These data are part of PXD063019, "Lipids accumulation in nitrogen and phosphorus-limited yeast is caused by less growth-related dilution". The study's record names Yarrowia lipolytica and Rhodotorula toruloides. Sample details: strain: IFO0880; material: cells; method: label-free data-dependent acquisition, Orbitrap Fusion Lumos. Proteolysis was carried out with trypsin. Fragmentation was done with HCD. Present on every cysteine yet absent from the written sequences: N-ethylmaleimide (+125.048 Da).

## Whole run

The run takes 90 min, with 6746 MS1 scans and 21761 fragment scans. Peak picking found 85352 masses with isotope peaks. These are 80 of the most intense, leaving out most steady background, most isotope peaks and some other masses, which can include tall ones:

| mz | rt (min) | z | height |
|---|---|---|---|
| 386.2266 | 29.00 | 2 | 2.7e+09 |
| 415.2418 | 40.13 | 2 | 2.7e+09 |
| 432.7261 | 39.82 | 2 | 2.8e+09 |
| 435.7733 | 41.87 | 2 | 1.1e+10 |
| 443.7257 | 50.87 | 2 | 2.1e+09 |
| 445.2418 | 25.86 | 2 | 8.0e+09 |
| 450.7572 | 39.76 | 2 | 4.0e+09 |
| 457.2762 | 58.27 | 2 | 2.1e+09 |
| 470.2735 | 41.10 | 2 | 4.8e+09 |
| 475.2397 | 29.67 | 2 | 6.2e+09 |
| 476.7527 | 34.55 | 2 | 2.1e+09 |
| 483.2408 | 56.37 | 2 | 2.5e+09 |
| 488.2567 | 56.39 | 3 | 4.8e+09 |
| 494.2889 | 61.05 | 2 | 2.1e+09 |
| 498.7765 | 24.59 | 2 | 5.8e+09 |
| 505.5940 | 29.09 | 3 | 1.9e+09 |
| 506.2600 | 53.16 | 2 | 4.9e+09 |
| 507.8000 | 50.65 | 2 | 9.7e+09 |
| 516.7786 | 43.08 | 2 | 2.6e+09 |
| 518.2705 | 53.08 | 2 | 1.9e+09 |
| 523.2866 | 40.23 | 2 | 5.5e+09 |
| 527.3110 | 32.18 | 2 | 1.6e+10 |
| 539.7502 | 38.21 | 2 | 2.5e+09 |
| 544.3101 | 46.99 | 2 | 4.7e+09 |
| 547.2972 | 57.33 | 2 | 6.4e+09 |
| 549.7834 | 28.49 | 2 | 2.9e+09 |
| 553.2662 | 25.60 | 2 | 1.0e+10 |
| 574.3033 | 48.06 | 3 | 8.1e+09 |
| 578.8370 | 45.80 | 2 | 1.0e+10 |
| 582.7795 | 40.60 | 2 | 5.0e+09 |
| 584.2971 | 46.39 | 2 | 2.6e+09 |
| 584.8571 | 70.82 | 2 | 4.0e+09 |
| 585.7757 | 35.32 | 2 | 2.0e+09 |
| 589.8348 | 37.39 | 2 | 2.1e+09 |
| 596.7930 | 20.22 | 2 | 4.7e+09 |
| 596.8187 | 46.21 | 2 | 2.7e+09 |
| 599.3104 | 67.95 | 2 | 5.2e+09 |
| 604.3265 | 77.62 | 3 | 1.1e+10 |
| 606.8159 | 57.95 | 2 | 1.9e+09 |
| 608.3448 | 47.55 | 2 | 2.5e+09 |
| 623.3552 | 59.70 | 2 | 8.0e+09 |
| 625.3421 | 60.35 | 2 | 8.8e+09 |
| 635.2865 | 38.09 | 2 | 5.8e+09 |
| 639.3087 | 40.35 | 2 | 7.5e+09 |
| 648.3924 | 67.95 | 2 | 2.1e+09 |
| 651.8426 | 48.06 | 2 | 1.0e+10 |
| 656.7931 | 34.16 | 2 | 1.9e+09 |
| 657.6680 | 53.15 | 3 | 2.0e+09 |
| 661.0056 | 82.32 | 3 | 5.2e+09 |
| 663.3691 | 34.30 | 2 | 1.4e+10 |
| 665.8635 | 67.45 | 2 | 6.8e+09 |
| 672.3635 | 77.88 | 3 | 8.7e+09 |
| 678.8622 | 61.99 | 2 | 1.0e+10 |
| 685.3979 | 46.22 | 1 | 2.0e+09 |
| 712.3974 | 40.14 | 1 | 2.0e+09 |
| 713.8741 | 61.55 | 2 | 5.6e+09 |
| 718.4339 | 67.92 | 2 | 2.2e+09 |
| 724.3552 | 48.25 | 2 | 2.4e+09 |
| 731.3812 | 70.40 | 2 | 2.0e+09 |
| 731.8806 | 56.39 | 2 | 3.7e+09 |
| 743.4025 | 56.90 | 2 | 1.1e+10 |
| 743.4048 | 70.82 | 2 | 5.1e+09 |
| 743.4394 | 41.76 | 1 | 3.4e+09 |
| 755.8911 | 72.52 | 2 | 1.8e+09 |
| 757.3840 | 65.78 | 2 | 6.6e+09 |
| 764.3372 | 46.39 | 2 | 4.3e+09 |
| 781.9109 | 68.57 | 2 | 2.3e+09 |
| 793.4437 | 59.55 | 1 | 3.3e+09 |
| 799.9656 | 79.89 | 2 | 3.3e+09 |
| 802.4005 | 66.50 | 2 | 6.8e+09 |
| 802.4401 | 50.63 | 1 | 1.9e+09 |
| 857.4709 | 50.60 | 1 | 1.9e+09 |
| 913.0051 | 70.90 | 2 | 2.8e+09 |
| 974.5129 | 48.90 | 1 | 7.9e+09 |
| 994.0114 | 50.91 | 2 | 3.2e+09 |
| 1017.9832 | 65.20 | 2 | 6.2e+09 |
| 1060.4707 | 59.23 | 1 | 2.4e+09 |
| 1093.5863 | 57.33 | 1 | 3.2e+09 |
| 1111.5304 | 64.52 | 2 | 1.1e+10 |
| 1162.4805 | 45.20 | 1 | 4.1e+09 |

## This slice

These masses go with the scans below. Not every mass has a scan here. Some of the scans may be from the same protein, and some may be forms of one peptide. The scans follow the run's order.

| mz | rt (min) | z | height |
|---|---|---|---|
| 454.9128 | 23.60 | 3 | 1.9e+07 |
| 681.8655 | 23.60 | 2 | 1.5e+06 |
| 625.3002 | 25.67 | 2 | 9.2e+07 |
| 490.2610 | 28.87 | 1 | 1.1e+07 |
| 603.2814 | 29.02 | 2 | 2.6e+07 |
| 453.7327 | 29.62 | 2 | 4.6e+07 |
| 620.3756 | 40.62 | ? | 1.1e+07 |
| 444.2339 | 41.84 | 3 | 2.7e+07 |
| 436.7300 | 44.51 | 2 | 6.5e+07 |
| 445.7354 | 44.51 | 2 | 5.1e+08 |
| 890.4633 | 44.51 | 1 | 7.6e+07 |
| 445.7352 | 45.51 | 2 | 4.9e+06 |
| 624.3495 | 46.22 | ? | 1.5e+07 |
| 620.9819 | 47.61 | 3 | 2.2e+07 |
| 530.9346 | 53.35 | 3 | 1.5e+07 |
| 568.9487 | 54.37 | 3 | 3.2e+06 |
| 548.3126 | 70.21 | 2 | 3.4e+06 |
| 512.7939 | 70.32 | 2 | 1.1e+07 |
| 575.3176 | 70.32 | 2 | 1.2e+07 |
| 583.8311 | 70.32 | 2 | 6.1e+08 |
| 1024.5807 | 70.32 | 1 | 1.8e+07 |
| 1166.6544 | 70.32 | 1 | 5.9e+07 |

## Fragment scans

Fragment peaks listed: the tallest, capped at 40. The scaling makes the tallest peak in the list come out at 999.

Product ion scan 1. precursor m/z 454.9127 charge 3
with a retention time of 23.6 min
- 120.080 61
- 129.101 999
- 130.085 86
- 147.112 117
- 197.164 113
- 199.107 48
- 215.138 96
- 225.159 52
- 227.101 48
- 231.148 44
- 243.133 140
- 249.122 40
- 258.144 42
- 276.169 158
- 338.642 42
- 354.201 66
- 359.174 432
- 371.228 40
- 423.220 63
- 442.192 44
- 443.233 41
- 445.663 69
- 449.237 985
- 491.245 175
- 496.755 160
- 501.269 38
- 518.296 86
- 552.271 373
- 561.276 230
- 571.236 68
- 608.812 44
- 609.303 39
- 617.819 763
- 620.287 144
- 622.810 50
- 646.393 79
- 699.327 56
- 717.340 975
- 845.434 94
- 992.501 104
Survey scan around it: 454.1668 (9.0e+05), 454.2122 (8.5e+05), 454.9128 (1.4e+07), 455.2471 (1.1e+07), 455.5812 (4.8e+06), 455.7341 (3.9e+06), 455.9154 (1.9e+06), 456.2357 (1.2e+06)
Candidate peptides:
1. KLEFKPESQEK | 99%
Protein: Succinate--CoA ligase [ADP-forming] subunit beta, mitochondrial (FGENESH: predicted gene_8.240, A0A0K3CFM7)
Peaks accounted for:
- 120.080 61 [Imm-F]
- 129.101 999 [y1-H2O]
- 130.085 86 [y1-NH3]
- 147.112 117 [y1]
- 197.164 113 [?]
- 199.107 48 [int PE-CO]
- 215.138 96 [int LE-CO]
- 225.159 52 [b2-NH3]
- 227.101 48 [int PE]
- 231.148 44 [?]
- 243.133 140 [int LE]
- 249.122 40 [?]
- 258.144 42 [y2-H2O]
- 276.169 158 [int FK]
- 338.642 42 [?]
- 354.201 66 [b3-NH3]
- 359.174 432 [y6++]
- 371.228 40 [b3]
- 423.220 63 [y7++]
- 442.192 44 [int PESQ]
- 443.233 41 [?]
- 445.663 69 [?]
- 449.237 985 [parent-NH3+++]
- 491.245 175 [y4]
- 496.755 160 [y8++]
- 501.269 38 [b4-NH3]
- 518.296 86 [b4]
- 552.271 373 [y9-H2O++]
- 561.276 230 [y9++]
- 571.236 68 [int PESQE]
- 608.812 44 [b10++]
- 609.303 39 [y10-NH3++]
- 617.819 763 [y10++]
- 620.287 144 [y5]
- 622.810 50 [?]
- 646.393 79 [b5]
- 699.327 56 [y6-H2O]
- 717.340 975 [y6]
- 845.434 94 [y7]
- 992.501 104 [y8]

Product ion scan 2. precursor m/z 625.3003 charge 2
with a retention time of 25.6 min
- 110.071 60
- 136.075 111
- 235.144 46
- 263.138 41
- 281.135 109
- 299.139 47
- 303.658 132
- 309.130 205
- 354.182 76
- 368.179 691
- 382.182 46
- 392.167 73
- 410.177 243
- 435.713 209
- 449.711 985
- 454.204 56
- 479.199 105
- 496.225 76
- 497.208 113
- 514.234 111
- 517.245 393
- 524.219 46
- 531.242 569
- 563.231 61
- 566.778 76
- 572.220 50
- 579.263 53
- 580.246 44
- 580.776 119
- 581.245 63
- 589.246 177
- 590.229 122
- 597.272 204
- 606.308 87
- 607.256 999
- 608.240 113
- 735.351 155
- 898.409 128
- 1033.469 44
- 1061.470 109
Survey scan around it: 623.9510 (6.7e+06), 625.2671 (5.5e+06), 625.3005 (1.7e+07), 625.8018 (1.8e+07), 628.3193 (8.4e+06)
Candidate peptides:
1. RNPTHEYYVA | 95%
Protein: Succinate--CoA ligase [ADP-forming] subunit beta, mitochondrial (FGENESH: predicted gene_8.240, A0A0K3CFM7)
Peaks accounted for:
- 110.071 60 [Imm-H]
- 136.075 111 [Imm-Y]
- 235.144 46 [int YV-CO]
- 263.138 41 [int YV]
- 281.135 109 [?]
- 299.139 47 [?]
- 303.658 132 [b5++]
- 309.130 205 [?]
- 354.182 76 [?]
- 368.179 691 [b6++]
- 382.182 46 [?]
- 392.167 73 [?]
- 410.177 243 [?]
- 435.713 209 [?]
- 449.711 985 [b7++]
- 454.204 56 [?]
- 479.199 105 [?]
- 496.225 76 [?]
- 497.208 113 [?]
- 514.234 111 [?]
- 517.245 393 [?]
- 524.219 46 [?]
- 531.242 569 [b8++]
- 563.231 61 [?]
- 566.778 76 [?]
- 572.220 50 [?]
- 579.263 53 [?]
- 580.246 44 [?]
- 580.776 119 [b9++]
- 581.245 63 [?]
- 589.246 177 [?]
- 590.229 122 [?]
- 597.272 204 [?]
- 606.308 87 [b5]
- 607.256 999 [?]
- 608.240 113 [?]
- 735.351 155 [b6]
- 898.409 128 [b7]
- 1033.469 44 [?]
- 1061.470 109 [b8]

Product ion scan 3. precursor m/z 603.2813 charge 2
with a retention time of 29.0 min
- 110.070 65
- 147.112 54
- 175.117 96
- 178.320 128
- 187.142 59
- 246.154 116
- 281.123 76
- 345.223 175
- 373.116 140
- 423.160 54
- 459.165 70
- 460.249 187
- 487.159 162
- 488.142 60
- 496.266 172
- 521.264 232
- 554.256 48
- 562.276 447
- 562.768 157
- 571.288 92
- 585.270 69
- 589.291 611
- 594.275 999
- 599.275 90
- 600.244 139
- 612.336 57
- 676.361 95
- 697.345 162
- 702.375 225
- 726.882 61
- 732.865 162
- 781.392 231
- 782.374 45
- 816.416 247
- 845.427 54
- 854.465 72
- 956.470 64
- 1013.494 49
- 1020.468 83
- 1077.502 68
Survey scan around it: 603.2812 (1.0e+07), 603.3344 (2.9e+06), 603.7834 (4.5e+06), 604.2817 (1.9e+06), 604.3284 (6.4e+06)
Candidate peptides:
1. QGGM(ox)NIEDVAR | 99%
Protein: Succinate--CoA ligase [ADP-forming] subunit beta, mitochondrial (FGENESH: predicted gene_8.240, A0A0K3CFM7)
Peaks accounted for:
- 110.070 65 [?]
- 147.112 54 [?]
- 175.117 96 [y1]
- 178.320 128 [?]
- 187.142 59 [?]
- 246.154 116 [y2]
- 281.123 76 [?]
- 345.223 175 [y3]
- 373.116 140 [b4-NH3]
- 423.160 54 [?]
- 459.165 70 [?]
- 460.249 187 [y4]
- 487.159 162 [b5-NH3]
- 488.142 60 [?]
- 496.266 172 [?]
- 521.264 232 [?]
- 554.256 48 [?]
- 562.276 447 [?]
- 562.768 157 [?]
- 571.288 92 [?]
- 585.270 69 [?]
- 589.291 611 [y5]
- 594.275 999 [parent-H2O++]
- 599.275 90 [?]
- 600.244 139 [b6-NH3]
- 612.336 57 [?]
- 676.361 95 [?]
- 697.345 162 [?]
- 702.375 225 [y6]
- 726.882 61 [?]
- 732.865 162 [?]
- 781.392 231 [?]
- 782.374 45 [?]
- 816.416 247 [y7]
- 845.427 54 [?]
- 854.465 72 [?]
- 956.470 64 [y9-CH4SO]
- 1013.494 49 [y10-CH4SO]
- 1020.468 83 [y9]
- 1077.502 68 [y10]

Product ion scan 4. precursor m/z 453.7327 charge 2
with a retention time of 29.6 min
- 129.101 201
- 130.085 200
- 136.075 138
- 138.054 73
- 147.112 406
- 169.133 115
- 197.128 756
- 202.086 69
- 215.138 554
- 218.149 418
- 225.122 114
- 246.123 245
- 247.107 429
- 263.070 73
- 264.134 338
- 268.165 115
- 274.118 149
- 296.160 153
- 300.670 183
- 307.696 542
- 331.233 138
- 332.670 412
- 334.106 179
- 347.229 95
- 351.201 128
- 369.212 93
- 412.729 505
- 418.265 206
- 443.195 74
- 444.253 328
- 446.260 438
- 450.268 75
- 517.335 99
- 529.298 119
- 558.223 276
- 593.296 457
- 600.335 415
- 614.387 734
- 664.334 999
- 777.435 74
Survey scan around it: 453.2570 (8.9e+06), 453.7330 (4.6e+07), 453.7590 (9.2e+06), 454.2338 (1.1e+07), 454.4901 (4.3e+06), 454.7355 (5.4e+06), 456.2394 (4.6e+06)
Candidate peptides:
1. ELAM(ox)DIAK | 99%
Protein: Succinate--CoA ligase [ADP-forming] subunit beta, mitochondrial (FGENESH: predicted gene_8.240, A0A0K3CFM7)
Peaks accounted for:
- 129.101 201 [y1-H2O]
- 130.085 200 [y1-NH3]
- 136.075 138 [?]
- 138.054 73 [?]
- 147.112 406 [y1]
- 169.133 115 [?]
- 197.128 756 [?]
- 202.086 69 [?]
- 215.138 554 [a2]
- 218.149 418 [y2]
- 225.122 114 [b2-H2O]
- 246.123 245 [?]
- 247.107 429 [?]
- 263.070 73 [int M(ox)D]
- 264.134 338 [?]
- 268.165 115 [?]
- 274.118 149 [?]
- 296.160 153 [b3-H2O]
- 300.670 183 [y6-CH4SO++]
- 307.696 542 [?]
- 331.233 138 [y3]
- 332.670 412 [y6++]
- 334.106 179 [int AM(ox)D]
- 347.229 95 [?]
- 351.201 128 [?]
- 369.212 93 [?]
- 412.729 505 [?]
- 418.265 206 [?]
- 443.195 74 [b4-H2O]
- 444.253 328 [?]
- 446.260 438 [y4]
- 450.268 75 [?]
- 517.335 99 [?]
- 529.298 119 [y5-CH4SO]
- 558.223 276 [b5-H2O]
- 593.296 457 [y5]
- 600.335 415 [y6-CH4SO]
- 614.387 734 [?]
- 664.334 999 [y6]
- 777.435 74 [?]

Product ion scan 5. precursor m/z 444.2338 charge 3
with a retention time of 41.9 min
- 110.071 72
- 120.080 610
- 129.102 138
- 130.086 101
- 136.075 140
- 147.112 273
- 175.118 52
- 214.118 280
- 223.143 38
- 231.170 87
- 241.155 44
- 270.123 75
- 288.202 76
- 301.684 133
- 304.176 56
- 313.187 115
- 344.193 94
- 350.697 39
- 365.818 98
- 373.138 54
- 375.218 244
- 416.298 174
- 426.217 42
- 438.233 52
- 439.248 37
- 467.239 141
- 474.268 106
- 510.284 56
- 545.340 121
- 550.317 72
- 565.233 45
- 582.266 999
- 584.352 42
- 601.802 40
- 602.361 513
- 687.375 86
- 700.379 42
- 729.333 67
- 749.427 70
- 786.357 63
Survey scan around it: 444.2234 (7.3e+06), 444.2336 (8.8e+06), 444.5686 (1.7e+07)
Candidate peptides:
1. RFYDFGEIRK | 99%
Protein: dynamin GTPase (FGENESH: predicted gene_9.12, A0A0K3CK64)
Peaks accounted for:
- 110.071 72 [?]
- 120.080 610 [Imm-F]
- 129.102 138 [y1-H2O]
- 130.086 101 [y1-NH3]
- 136.075 140 [Imm-Y]
- 147.112 273 [y1]
- 175.118 52 [?]
- 214.118 280 [?]
- 223.143 38 [?]
- 231.170 87 [?]
- 241.155 44 [?]
- 270.123 75 [?]
- 288.202 76 [?]
- 301.684 133 [y5++]
- 304.176 56 [b2]
- 313.187 115 [?]
- 344.193 94 [?]
- 350.697 39 [?]
- 365.818 98 [?]
- 373.138 54 [?]
- 375.218 244 [y6++]
- 416.298 174 [y3]
- 426.217 42 [?]
- 438.233 52 [parent-H2O+++]
- 439.248 37 [a3]
- 467.239 141 [b3]
- 474.268 106 [?]
- 510.284 56 [?]
- 545.340 121 [y4]
- 550.317 72 [?]
- 565.233 45 [?]
- 582.266 999 [b4]
- 584.352 42 [y5-H2O]
- 601.802 40 [?]
- 602.361 513 [y5]
- 687.375 86 [?]
- 700.379 42 [?]
- 729.333 67 [b5]
- 749.427 70 [y6]
- 786.357 63 [b6]

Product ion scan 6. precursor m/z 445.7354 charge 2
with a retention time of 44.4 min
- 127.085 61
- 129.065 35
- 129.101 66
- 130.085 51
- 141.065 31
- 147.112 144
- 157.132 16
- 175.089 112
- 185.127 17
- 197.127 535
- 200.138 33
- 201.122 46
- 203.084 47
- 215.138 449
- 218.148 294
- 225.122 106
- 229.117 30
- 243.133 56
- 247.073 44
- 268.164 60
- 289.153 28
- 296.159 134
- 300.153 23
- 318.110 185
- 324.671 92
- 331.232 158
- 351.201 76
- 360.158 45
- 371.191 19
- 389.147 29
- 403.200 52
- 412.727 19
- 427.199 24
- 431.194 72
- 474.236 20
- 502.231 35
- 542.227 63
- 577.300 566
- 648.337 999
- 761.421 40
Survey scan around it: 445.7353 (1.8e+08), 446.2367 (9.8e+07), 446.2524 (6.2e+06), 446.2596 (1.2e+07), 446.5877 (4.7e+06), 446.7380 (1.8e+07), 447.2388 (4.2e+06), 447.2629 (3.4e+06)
Against scan 4, the neutral mass is about 15.99 Da lighter. Recurring here: scan 4's y1, y2 and y3. Shifted by that mass, divided by the ion's charge: scan 4's y5 to 577.300, y6 to 648.337, y6++ to 324.671.
Candidate peptides:
1. ELAMDIAK | 99%
Protein: Succinate--CoA ligase [ADP-forming] subunit beta, mitochondrial (FGENESH: predicted gene_8.240, A0A0K3CFM7)
Peaks accounted for:
- 127.085 61 [?]
- 129.065 35 [?]
- 129.101 66 [y1-H2O]
- 130.085 51 [y1-NH3]
- 141.065 31 [?]
- 147.112 144 [y1]
- 157.132 16 [int LA-CO]
- 175.089 112 [int AM-CO]
- 185.127 17 [int LA]
- 197.127 535 [?]
- 200.138 33 [y2-H2O]
- 201.122 46 [y2-NH3]
- 203.084 47 [int AM]
- 215.138 449 [a2]
- 218.148 294 [y2]
- 225.122 106 [b2-H2O]
- 229.117 30 [int DI]
- 243.133 56 [b2]
- 247.073 44 [int MD]
- 268.164 60 [?]
- 289.153 28 [y5++]
- 296.159 134 [b3-H2O]
- 300.153 23 [int DIA]
- 318.110 185 [int AMD]
- 324.671 92 [y6++]
- 331.232 158 [y3]
- 351.201 76 [?]
- 360.158 45 [int MDI]
- 371.191 19 [?]
- 389.147 29 [?]
- 403.200 52 [?]
- 412.727 19 [?]
- 427.199 24 [b4-H2O]
- 431.194 72 [int LAMD]
- 474.236 20 [?]
- 502.231 35 [?]
- 542.227 63 [b5-H2O]
- 577.300 566 [y5]
- 648.337 999 [y6]
- 761.421 40 [y7]

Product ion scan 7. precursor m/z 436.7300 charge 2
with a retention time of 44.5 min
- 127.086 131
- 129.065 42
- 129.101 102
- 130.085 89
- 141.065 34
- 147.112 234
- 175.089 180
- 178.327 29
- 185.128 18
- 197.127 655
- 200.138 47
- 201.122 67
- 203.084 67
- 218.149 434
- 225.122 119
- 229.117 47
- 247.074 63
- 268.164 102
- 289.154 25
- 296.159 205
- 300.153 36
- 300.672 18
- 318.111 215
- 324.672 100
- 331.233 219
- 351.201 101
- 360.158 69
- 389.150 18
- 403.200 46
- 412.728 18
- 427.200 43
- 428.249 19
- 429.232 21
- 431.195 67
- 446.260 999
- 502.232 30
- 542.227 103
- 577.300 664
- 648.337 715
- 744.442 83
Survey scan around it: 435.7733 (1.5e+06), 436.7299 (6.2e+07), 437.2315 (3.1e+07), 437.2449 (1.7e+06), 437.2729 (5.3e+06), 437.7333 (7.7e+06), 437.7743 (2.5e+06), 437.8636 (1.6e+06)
Against scan 6, the neutral mass is about 18.01 Da lighter. The peaks in common include that scan's y1, y2, y3, y5, y5++, y6 and y6++. Shifted by that mass: that scan's b2 to 225.122.
Candidate peptides:
1. (pyro)-ELAMDIAK | 75%
2. other | 25%
Protein: Succinate--CoA ligase [ADP-forming] subunit beta, mitochondrial (FGENESH: predicted gene_8.240, A0A0K3CFM7), if the peptide is right
Peaks accounted for:
- 127.086 131 [?]
- 129.065 42 [?]
- 129.101 102 [y1-H2O]
- 130.085 89 [y1-NH3]
- 141.065 34 [?]
- 147.112 234 [y1]
- 175.089 180 [int AM-CO]
- 178.327 29 [?]
- 185.128 18 [int LA]
- 197.127 655 [a2]
- 200.138 47 [y2-H2O]
- 201.122 67 [y2-NH3]
- 203.084 67 [int AM]
- 218.149 434 [y2]
- 225.122 119 [b2]
- 229.117 47 [int DI]
- 247.074 63 [int MD]
- 268.164 102 [a3]
- 289.154 25 [y5++]
- 296.159 205 [b3]
- 300.153 36 [int DIA]
- 300.672 18 [?]
- 318.111 215 [int AMD]
- 324.672 100 [y6++]
- 331.233 219 [y3]
- 351.201 101 [?]
- 360.158 69 [int MDI]
- 389.150 18 [?]
- 403.200 46 [?]
- 412.728 18 [?]
- 427.200 43 [b4]
- 428.249 19 [y4-H2O]
- 429.232 21 [y4-NH3]
- 431.195 67 [int LAMD]
- 446.260 999 [y4]
- 502.232 30 [?]
- 542.227 103 [b5]
- 577.300 664 [y5]
- 648.337 715 [y6]
- 744.442 83 [?]

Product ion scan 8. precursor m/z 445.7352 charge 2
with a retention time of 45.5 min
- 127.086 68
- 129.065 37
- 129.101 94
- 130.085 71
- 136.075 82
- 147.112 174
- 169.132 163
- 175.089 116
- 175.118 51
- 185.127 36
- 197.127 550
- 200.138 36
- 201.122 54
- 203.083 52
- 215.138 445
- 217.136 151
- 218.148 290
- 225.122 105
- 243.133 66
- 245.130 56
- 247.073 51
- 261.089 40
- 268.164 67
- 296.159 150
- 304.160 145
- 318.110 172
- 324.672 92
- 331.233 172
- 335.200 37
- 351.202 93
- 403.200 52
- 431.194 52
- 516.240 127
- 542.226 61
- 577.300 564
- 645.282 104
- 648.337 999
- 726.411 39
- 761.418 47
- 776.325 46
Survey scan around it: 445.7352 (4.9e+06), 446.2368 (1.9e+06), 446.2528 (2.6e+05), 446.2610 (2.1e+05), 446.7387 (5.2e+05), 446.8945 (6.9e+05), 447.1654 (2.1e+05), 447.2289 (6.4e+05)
Same precursor as scan 6. Shared peaks include scan 6's b2, y1, y2, y3, y5, y6, y6++ and y7.
Candidate peptides:
1. ELAMDIAK | 98%
Protein: Succinate--CoA ligase [ADP-forming] subunit beta, mitochondrial (FGENESH: predicted gene_8.240, A0A0K3CFM7)
Peaks accounted for:
- 127.086 68 [?]
- 129.065 37 [?]
- 129.101 94 [y1-H2O]
- 130.085 71 [y1-NH3]
- 136.075 82 [?]
- 147.112 174 [y1]
- 169.132 163 [?]
- 175.089 116 [int AM-CO]
- 175.118 51 [?]
- 185.127 36 [int LA]
- 197.127 550 [?]
- 200.138 36 [y2-H2O]
- 201.122 54 [y2-NH3]
- 203.083 52 [int AM]
- 215.138 445 [a2]
- 217.136 151 [?]
- 218.148 290 [y2]
- 225.122 105 [b2-H2O]
- 243.133 66 [b2]
- 245.130 56 [?]
- 247.073 51 [int MD]
- 261.089 40 [?]
- 268.164 67 [?]
- 296.159 150 [b3-H2O]
- 304.160 145 [?]
- 318.110 172 [int AMD]
- 324.672 92 [y6++]
- 331.233 172 [y3]
- 335.200 37 [?]
- 351.202 93 [?]
- 403.200 52 [?]
- 431.194 52 [int LAMD]
- 516.240 127 [?]
- 542.226 61 [b5-H2O]
- 577.300 564 [y5]
- 645.282 104 [?]
- 648.337 999 [y6]
- 726.411 39 [?]
- 761.418 47 [y7]
- 776.325 46 [?]

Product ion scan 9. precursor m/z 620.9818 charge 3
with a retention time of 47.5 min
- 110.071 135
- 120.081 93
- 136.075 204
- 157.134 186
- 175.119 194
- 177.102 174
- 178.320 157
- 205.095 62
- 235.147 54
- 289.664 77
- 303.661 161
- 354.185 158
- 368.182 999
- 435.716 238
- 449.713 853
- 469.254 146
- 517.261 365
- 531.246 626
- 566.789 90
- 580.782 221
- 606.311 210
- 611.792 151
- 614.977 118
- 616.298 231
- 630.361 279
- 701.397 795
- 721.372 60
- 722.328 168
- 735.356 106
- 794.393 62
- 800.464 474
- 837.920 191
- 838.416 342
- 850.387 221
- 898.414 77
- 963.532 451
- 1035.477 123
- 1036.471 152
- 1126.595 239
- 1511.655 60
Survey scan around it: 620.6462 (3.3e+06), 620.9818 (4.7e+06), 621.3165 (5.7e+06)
Relative to scan 2, the neutral mass is about 611.34 Da heavier. Shared peaks include that scan's b5, b5++, b6, b6++, b7, b7++, b8++ and b9++.
Candidate peptides:
1. RNPTHEYYVAILNDR | 99%
Protein: Succinate--CoA ligase [ADP-forming] subunit beta, mitochondrial (FGENESH: predicted gene_8.240, A0A0K3CFM7)
Peaks accounted for:
- 110.071 135 [Imm-H]
- 120.081 93 [?]
- 136.075 204 [Imm-Y]
- 157.134 186 [?]
- 175.119 194 [y1]
- 177.102 174 [?]
- 178.320 157 [?]
- 205.095 62 [?]
- 235.147 54 [?]
- 289.664 77 [?]
- 303.661 161 [b5++]
- 354.185 158 [?]
- 368.182 999 [b6++]
- 435.716 238 [?]
- 449.713 853 [b7++]
- 469.254 146 [b4]
- 517.261 365 [?]
- 531.246 626 [b8++]
- 566.789 90 [?]
- 580.782 221 [b9++]
- 606.311 210 [b5]
- 611.792 151 [?]
- 614.977 118 [parent-H2O+++]
- 616.298 231 [b10++]
- 630.361 279 [y5]
- 701.397 795 [y6]
- 721.372 60 [?]
- 722.328 168 [?]
- 735.356 106 [b6]
- 794.393 62 [?]
- 800.464 474 [y7]
- 837.920 191 [?]
- 838.416 342 [?]
- 850.387 221 [?]
- 898.414 77 [b7]
- 963.532 451 [y8]
- 1035.477 123 [?]
- 1036.471 152 [?]
- 1126.595 239 [y9]
- 1511.655 60 [?]

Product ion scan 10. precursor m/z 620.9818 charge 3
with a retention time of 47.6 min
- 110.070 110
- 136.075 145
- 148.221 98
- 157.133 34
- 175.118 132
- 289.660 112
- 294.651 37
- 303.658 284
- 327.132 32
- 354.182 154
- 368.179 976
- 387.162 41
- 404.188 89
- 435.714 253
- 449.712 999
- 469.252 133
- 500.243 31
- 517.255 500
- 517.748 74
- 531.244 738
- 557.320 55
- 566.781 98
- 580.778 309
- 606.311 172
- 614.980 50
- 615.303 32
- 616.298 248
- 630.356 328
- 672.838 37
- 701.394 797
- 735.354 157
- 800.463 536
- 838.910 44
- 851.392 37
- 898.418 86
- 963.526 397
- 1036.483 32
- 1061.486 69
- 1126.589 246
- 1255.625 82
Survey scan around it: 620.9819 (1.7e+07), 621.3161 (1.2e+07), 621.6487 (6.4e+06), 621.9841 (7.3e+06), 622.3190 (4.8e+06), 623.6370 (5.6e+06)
Same precursor as scan 9 and at about the same time. Recurring here: that scan's b9++, b10++, y1, y5, y6, y7, y8 and y9.
Candidate peptides:
1. RNPTHEYYVAILNDR | 99%
Protein: Succinate--CoA ligase [ADP-forming] subunit beta, mitochondrial (FGENESH: predicted gene_8.240, A0A0K3CFM7)
Peaks accounted for:
- 110.070 110 [Imm-H]
- 136.075 145 [Imm-Y]
- 148.221 98 [?]
- 157.133 34 [?]
- 175.118 132 [y1]
- 289.660 112 [?]
- 294.651 37 [b5-H2O++]
- 303.658 284 [b5++]
- 327.132 32 [int YY]
- 354.182 154 [?]
- 368.179 976 [b6++]
- 387.162 41 [y3-NH3]
- 404.188 89 [y3]
- 435.714 253 [?]
- 449.712 999 [b7++]
- 469.252 133 [b4]
- 500.243 31 [y4-NH3]
- 517.255 500 [?]
- 517.748 74 [?]
- 531.244 738 [b8++]
- 557.320 55 [?]
- 566.781 98 [?]
- 580.778 309 [b9++]
- 606.311 172 [b5]
- 614.980 50 [parent-H2O+++]
- 615.303 32 [parent-NH3+++]
- 616.298 248 [b10++]
- 630.356 328 [y5]
- 672.838 37 [b11++]
- 701.394 797 [y6]
- 735.354 157 [b6]
- 800.463 536 [y7]
- 838.910 44 [?]
- 851.392 37 [?]
- 898.418 86 [b7]
- 963.526 397 [y8]
- 1036.483 32 [?]
- 1061.486 69 [b8]
- 1126.589 246 [y9]
- 1255.625 82 [y10]

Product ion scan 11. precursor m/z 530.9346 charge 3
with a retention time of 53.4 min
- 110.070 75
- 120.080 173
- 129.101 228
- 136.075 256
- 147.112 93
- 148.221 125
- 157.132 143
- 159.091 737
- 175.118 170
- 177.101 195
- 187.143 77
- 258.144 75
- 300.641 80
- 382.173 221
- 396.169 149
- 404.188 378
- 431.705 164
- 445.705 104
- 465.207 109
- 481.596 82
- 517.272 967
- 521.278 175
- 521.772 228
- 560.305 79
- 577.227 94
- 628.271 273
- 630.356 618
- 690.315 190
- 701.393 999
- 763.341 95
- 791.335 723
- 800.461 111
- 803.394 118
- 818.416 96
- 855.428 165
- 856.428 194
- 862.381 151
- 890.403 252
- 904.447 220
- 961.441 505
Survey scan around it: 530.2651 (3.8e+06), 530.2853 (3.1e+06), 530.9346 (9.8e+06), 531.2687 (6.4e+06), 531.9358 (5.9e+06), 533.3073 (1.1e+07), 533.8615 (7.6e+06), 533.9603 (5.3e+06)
Against scan 9, the neutral mass is about 270.14 Da lighter. Recurring here: that scan's y1, y5, y6 and y7. Moved by the same mass, divided by the ion's charge: that scan's b6 to 465.207 (b4 here), b7 to 628.271 (b5 here), b8++ to 396.169 (b6++ here), b9++ to 445.705 (b7++ here).
Candidate peptides:
1. PTHEYYVAILNDR | 99%
Protein: Succinate--CoA ligase [ADP-forming] subunit beta, mitochondrial (FGENESH: predicted gene_8.240, A0A0K3CFM7)
Peaks accounted for:
- 110.070 75 [Imm-H]
- 120.080 173 [?]
- 129.101 228 [?]
- 136.075 256 [Imm-Y]
- 147.112 93 [?]
- 148.221 125 [?]
- 157.132 143 [?]
- 159.091 737 [?]
- 175.118 170 [y1]
- 177.101 195 [?]
- 187.143 77 [?]
- 258.144 75 [?]
- 300.641 80 [?]
- 382.173 221 [?]
- 396.169 149 [b6++]
- 404.188 378 [y3]
- 431.705 164 [?]
- 445.705 104 [b7++]
- 465.207 109 [b4]
- 481.596 82 [?]
- 517.272 967 [y4]
- 521.278 175 [?]
- 521.772 228 [?]
- 560.305 79 [?]
- 577.227 94 [?]
- 628.271 273 [b5]
- 630.356 618 [y5]
- 690.315 190 [?]
- 701.393 999 [y6]
- 763.341 95 [a6]
- 791.335 723 [b6]
- 800.461 111 [y7]
- 803.394 118 [?]
- 818.416 96 [?]
- 855.428 165 [?]
- 856.428 194 [?]
- 862.381 151 [?]
- 890.403 252 [b7]
- 904.447 220 [?]
- 961.441 505 [b8]

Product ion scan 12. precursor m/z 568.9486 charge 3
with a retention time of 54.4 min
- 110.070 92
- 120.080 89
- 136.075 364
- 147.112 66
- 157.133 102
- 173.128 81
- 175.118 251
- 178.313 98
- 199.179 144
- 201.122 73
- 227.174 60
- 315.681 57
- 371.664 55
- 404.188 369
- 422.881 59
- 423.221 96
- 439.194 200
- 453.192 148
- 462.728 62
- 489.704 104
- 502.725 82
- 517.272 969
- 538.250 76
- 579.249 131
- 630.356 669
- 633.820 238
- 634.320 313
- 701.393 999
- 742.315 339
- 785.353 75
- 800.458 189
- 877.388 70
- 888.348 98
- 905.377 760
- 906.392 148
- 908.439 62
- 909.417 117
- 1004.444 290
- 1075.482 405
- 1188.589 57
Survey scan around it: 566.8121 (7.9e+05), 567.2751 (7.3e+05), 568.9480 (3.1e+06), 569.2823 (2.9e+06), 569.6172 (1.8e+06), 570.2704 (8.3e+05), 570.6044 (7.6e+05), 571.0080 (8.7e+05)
Relative to scan 11, this peptide measures about 114.04 Da heavier. Recurring here: scan 11's y1, y3, y4, y5, y6 and y7. Shifted by that mass, divided by the ion's charge: that scan's b4 to 579.249 (b5 here), b5 to 742.315 (b6 here), b6 to 905.377 (b7 here), b6++ to 453.192 (b7++ here), b7 to 1004.444 (b8 here).
Candidate peptides:
1. NPTHEYYVAILNDR | 99%
Protein: Succinate--CoA ligase [ADP-forming] subunit beta, mitochondrial (FGENESH: predicted gene_8.240, A0A0K3CFM7)
Peaks accounted for:
- 110.070 92 [Imm-H]
- 120.080 89 [?]
- 136.075 364 [Imm-Y]
- 147.112 66 [?]
- 157.133 102 [?]
- 173.128 81 [?]
- 175.118 251 [y1]
- 178.313 98 [?]
- 199.179 144 [int IL-CO]
- 201.122 73 [?]
- 227.174 60 [int IL]
- 315.681 57 [y5++]
- 371.664 55 [b6++]
- 404.188 369 [y3]
- 422.881 59 [?]
- 423.221 96 [?]
- 439.194 200 [?]
- 453.192 148 [b7++]
- 462.728 62 [?]
- 489.704 104 [?]
- 502.725 82 [b8++]
- 517.272 969 [y4]
- 538.250 76 [b9++]
- 579.249 131 [b5]
- 630.356 669 [y5]
- 633.820 238 [?]
- 634.320 313 [?]
- 701.393 999 [y6]
- 742.315 339 [b6]
- 785.353 75 [?]
- 800.458 189 [y7]
- 877.388 70 [a7]
- 888.348 98 [b7-NH3]
- 905.377 760 [b7]
- 906.392 148 [?]
- 908.439 62 [?]
- 909.417 117 [?]
- 1004.444 290 [b8]
- 1075.482 405 [b9]
- 1188.589 57 [?]

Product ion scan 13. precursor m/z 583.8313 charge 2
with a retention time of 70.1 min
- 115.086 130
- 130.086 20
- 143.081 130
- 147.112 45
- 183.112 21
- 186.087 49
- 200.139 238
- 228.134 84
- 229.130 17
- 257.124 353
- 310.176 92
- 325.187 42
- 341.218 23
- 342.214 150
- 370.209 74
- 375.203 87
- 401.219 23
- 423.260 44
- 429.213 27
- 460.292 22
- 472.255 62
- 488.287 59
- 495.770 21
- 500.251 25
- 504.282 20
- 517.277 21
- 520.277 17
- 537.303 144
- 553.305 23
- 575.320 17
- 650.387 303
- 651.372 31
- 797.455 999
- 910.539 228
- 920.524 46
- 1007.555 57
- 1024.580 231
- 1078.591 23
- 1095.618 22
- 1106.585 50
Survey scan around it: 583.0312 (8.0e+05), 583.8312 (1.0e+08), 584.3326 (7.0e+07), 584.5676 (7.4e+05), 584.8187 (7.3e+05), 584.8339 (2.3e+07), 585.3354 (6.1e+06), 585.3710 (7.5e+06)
Candidate peptides:
1. AANIFINLYK | 99%
Protein: Succinate--CoA ligase [ADP-forming] subunit beta, mitochondrial (FGENESH: predicted gene_8.240, A0A0K3CFM7)
Peaks accounted for:
- 115.086 130 [a2]
- 130.086 20 [y1-NH3]
- 143.081 130 [b2]
- 147.112 45 [y1]
- 183.112 21 [?]
- 186.087 49 [int AN]
- 200.139 238 [int NI-CO]
- 228.134 84 [int NI]
- 229.130 17 [a3]
- 257.124 353 [b3]
- 310.176 92 [y2]
- 325.187 42 [?]
- 341.218 23 [int INL]
- 342.214 150 [a4]
- 370.209 74 [b4]
- 375.203 87 [int NIF]
- 401.219 23 [?]
- 423.260 44 [y3]
- 429.213 27 [?]
- 460.292 22 [?]
- 472.255 62 [?]
- 488.287 59 [int NIFI]
- 495.770 21 [?]
- 500.251 25 [b5-NH3]
- 504.282 20 [y8-NH3++]
- 517.277 21 [b5]
- 520.277 17 [y4-NH3]
- 537.303 144 [y4]
- 553.305 23 [?]
- 575.320 17 [parent-NH3++]
- 650.387 303 [y5]
- 651.372 31 [?]
- 797.455 999 [y6]
- 910.539 228 [y7]
- 920.524 46 [?]
- 1007.555 57 [y8-NH3]
- 1024.580 231 [y8]
- 1078.591 23 [y9-NH3]
- 1095.618 22 [y9]
- 1106.585 50 [?]

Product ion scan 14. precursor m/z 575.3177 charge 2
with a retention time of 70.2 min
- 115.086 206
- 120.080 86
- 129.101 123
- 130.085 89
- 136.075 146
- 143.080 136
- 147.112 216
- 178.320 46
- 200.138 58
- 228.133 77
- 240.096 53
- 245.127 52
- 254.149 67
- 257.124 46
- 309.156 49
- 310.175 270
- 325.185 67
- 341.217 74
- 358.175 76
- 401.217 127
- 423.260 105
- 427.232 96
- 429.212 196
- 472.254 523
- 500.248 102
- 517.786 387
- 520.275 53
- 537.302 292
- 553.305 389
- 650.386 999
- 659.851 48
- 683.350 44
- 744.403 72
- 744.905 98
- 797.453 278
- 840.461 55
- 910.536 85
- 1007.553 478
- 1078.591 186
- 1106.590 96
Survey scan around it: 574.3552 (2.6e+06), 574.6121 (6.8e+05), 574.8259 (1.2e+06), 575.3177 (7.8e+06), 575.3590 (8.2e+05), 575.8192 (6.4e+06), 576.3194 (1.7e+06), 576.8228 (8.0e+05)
Compared with scan 13, the neutral mass is about 17.03 Da lighter. Shared peaks include scan 13's b2, y1, y2, y3, y4, y5, y6 and y7. Moved by the same mass: that scan's b3 to 240.096, b5 to 500.248, y8 to 1007.553, y9 to 1078.591.
Candidate peptides:
1. AAN(-nh3)IFINLYK | 75%
2. other | 25%
Protein: Succinate--CoA ligase [ADP-forming] subunit beta, mitochondrial (FGENESH: predicted gene_8.240, A0A0K3CFM7), if the peptide is right
Peaks accounted for:
- 115.086 206 [a2]
- 120.080 86 [Imm-F]
- 129.101 123 [y1-H2O]
- 130.085 89 [y1-NH3]
- 136.075 146 [Imm-Y]
- 143.080 136 [b2]
- 147.112 216 [y1]
- 178.320 46 [?]
- 200.138 58 [int IN-CO]
- 228.133 77 [int IN]
- 240.096 53 [b3]
- 245.127 52 [?]
- 254.149 67 [?]
- 257.124 46 [?]
- 309.156 49 [?]
- 310.175 270 [y2]
- 325.185 67 [?]
- 341.217 74 [int INL]
- 358.175 76 [int N(-nh3)IF]
- 401.217 127 [?]
- 423.260 105 [y3]
- 427.232 96 [?]
- 429.212 196 [int AN(-nh3)IF]
- 472.254 523 [a5]
- 500.248 102 [b5]
- 517.786 387 [?]
- 520.275 53 [y4-NH3]
- 537.302 292 [y4]
- 553.305 389 [?]
- 650.386 999 [y5]
- 659.851 48 [?]
- 683.350 44 [?]
- 744.403 72 [?]
- 744.905 98 [?]
- 797.453 278 [y6]
- 840.461 55 [b8]
- 910.536 85 [y7]
- 1007.553 478 [y8]
- 1078.591 186 [y9]
- 1106.590 96 [?]

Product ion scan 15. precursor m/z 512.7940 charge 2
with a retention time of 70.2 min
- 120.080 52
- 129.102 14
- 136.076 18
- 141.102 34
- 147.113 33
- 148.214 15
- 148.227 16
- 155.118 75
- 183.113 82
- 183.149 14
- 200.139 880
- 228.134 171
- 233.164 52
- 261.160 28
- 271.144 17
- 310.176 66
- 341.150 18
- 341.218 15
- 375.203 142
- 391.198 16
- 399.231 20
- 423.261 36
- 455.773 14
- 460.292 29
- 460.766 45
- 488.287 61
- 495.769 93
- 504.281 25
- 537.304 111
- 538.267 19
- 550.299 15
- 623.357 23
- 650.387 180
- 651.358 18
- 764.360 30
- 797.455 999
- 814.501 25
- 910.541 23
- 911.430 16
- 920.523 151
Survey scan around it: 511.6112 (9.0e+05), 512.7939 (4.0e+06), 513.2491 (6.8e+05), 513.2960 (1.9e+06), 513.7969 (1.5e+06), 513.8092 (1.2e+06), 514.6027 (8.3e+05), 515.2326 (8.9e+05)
Relative to scan 13, the neutral mass is about 142.07 Da lighter. The two peak together, so the shorter may have broken off the longer in the ion source. Shared peaks include scan 13's y1, y2, y3, y4, y5, y6 and y7. Moved by the same mass: that scan's b4 to 228.134 (b2 here), b5 to 375.203 (b3 here).
Candidate peptides:
1. NIFINLYK | 99%
Protein: Succinate--CoA ligase [ADP-forming] subunit beta, mitochondrial (FGENESH: predicted gene_8.240, A0A0K3CFM7)
Peaks accounted for:
- 120.080 52 [Imm-F]
- 129.102 14 [y1-H2O]
- 136.076 18 [Imm-Y]
- 141.102 34 [?]
- 147.113 33 [y1]
- 148.214 15 [?]
- 148.227 16 [?]
- 155.118 75 [?]
- 183.113 82 [?]
- 183.149 14 [?]
- 200.139 880 [a2]
- 228.134 171 [b2]
- 233.164 52 [int IF-CO]
- 261.160 28 [int IF]
- 271.144 17 [?]
- 310.176 66 [y2]
- 341.150 18 [?]
- 341.218 15 [int INL]
- 375.203 142 [b3]
- 391.198 16 [int NLY]
- 399.231 20 [y6++]
- 423.261 36 [y3]
- 455.773 14 [y7++]
- 460.292 29 [a4]
- 460.766 45 [?]
- 488.287 61 [b4]
- 495.769 93 [?]
- 504.281 25 [parent-NH3++]
- 537.304 111 [y4]
- 538.267 19 [?]
- 550.299 15 [?]
- 623.357 23 [?]
- 650.387 180 [y5]
- 651.358 18 [?]
- 764.360 30 [?]
- 797.455 999 [y6]
- 814.501 25 [?]
- 910.541 23 [y7]
- 911.430 16 [?]
- 920.523 151 [?]

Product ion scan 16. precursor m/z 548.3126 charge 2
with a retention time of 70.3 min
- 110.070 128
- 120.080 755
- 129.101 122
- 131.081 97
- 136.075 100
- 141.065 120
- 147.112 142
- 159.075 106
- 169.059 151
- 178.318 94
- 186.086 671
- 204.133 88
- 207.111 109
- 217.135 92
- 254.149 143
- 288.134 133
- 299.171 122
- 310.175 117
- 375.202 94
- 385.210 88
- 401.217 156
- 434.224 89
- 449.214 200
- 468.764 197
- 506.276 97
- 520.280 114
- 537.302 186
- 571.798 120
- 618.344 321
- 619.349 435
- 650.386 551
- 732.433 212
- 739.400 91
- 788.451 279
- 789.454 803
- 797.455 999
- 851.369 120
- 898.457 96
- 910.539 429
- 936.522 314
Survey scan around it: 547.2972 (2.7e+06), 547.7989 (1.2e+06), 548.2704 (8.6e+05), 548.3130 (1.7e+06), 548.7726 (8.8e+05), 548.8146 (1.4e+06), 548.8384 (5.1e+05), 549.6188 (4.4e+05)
Compared with scan 15, the neutral mass is about 71.04 Da heavier. Recurring here: scan 15's y1, y2, y4, y5, y6 and y7. Shifted by that mass: scan 15's b2 to 299.171 (b3 here).
Candidate peptides:
1. ANIFINLYK | 99%
Protein: Succinate--CoA ligase [ADP-forming] subunit beta, mitochondrial (FGENESH: predicted gene_8.240, A0A0K3CFM7)
Peaks accounted for:
- 110.070 128 [?]
- 120.080 755 [Imm-F]
- 129.101 122 [y1-H2O]
- 131.081 97 [?]
- 136.075 100 [Imm-Y]
- 141.065 120 [?]
- 147.112 142 [y1]
- 159.075 106 [?]
- 169.059 151 [b2-NH3]
- 178.318 94 [?]
- 186.086 671 [b2]
- 204.133 88 [?]
- 207.111 109 [?]
- 217.135 92 [?]
- 254.149 143 [?]
- 288.134 133 [?]
- 299.171 122 [b3]
- 310.175 117 [y2]
- 375.202 94 [int NIF]
- 385.210 88 [?]
- 401.217 156 [?]
- 434.224 89 [?]
- 449.214 200 [?]
- 468.764 197 [?]
- 506.276 97 [?]
- 520.280 114 [y4-NH3]
- 537.302 186 [y4]
- 571.798 120 [?]
- 618.344 321 [?]
- 619.349 435 [?]
- 650.386 551 [y5]
- 732.433 212 [?]
- 739.400 91 [?]
- 788.451 279 [?]
- 789.454 803 [?]
- 797.455 999 [y6]
- 851.369 120 [?]
- 898.457 96 [?]
- 910.539 429 [y7]
- 936.522 314 [?]

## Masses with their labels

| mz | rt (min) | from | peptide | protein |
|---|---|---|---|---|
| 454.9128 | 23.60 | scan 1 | KLEFKPESQEK | Succinate--CoA ligase [ADP-forming] subunit beta, mitochondrial (A0A0K3CFM7) |
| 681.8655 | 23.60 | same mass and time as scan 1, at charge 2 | KLEFKPESQEK | Succinate--CoA ligase [ADP-forming] subunit beta, mitochondrial (A0A0K3CFM7) |
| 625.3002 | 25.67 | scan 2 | RNPTHEYYVA | Succinate--CoA ligase [ADP-forming] subunit beta, mitochondrial (A0A0K3CFM7) |
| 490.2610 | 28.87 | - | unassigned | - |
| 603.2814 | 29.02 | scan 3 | QGGM(ox)NIEDVAR | Succinate--CoA ligase [ADP-forming] subunit beta, mitochondrial (A0A0K3CFM7) |
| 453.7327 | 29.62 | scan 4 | ELAM(ox)DIAK | Succinate--CoA ligase [ADP-forming] subunit beta, mitochondrial (A0A0K3CFM7) |
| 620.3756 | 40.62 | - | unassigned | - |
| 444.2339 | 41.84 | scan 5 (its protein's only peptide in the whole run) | RFYDFGEIRK | dynamin GTPase (A0A0K3CK64) (rests on one peptide) |
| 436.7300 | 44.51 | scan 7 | (pyro)-ELAMDIAK (uncertain) | Succinate--CoA ligase [ADP-forming] subunit beta, mitochondrial (A0A0K3CFM7), if the peptide is right |
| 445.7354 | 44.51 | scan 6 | ELAMDIAK | Succinate--CoA ligase [ADP-forming] subunit beta, mitochondrial (A0A0K3CFM7) |
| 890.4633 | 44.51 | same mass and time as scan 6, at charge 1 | ELAMDIAK | Succinate--CoA ligase [ADP-forming] subunit beta, mitochondrial (A0A0K3CFM7) |
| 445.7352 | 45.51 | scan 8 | ELAMDIAK | Succinate--CoA ligase [ADP-forming] subunit beta, mitochondrial (A0A0K3CFM7) |
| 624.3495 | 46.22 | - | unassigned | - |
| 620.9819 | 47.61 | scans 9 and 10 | RNPTHEYYVAILNDR | Succinate--CoA ligase [ADP-forming] subunit beta, mitochondrial (A0A0K3CFM7) |
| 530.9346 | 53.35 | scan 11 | PTHEYYVAILNDR | Succinate--CoA ligase [ADP-forming] subunit beta, mitochondrial (A0A0K3CFM7) |
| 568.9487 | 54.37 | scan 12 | NPTHEYYVAILNDR | Succinate--CoA ligase [ADP-forming] subunit beta, mitochondrial (A0A0K3CFM7) |
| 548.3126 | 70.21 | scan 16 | ANIFINLYK | Succinate--CoA ligase [ADP-forming] subunit beta, mitochondrial (A0A0K3CFM7) |
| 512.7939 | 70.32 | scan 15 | NIFINLYK | Succinate--CoA ligase [ADP-forming] subunit beta, mitochondrial (A0A0K3CFM7) |
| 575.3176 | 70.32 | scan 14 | AAN(-nh3)IFINLYK (uncertain) | Succinate--CoA ligase [ADP-forming] subunit beta, mitochondrial (A0A0K3CFM7), if the peptide is right |
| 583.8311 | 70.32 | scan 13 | AANIFINLYK | Succinate--CoA ligase [ADP-forming] subunit beta, mitochondrial (A0A0K3CFM7) |
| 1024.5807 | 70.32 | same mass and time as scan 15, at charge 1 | NIFINLYK | Succinate--CoA ligase [ADP-forming] subunit beta, mitochondrial (A0A0K3CFM7) |
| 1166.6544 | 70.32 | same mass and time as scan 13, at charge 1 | AANIFINLYK | Succinate--CoA ligase [ADP-forming] subunit beta, mitochondrial (A0A0K3CFM7) |

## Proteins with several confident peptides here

- Scans 1, 2, 3, 4, 6, 8, 9, 10, 11, 12, 13, 15 and 16: 10 peptides of Succinate--CoA ligase [ADP-forming] subunit beta, mitochondrial (FGENESH: predicted gene_8.240, A0A0K3CFM7). These scans cover residues 136-150, 162-172 and 192-220 of its 420 residues. Scans 7 and 14 may belong here too.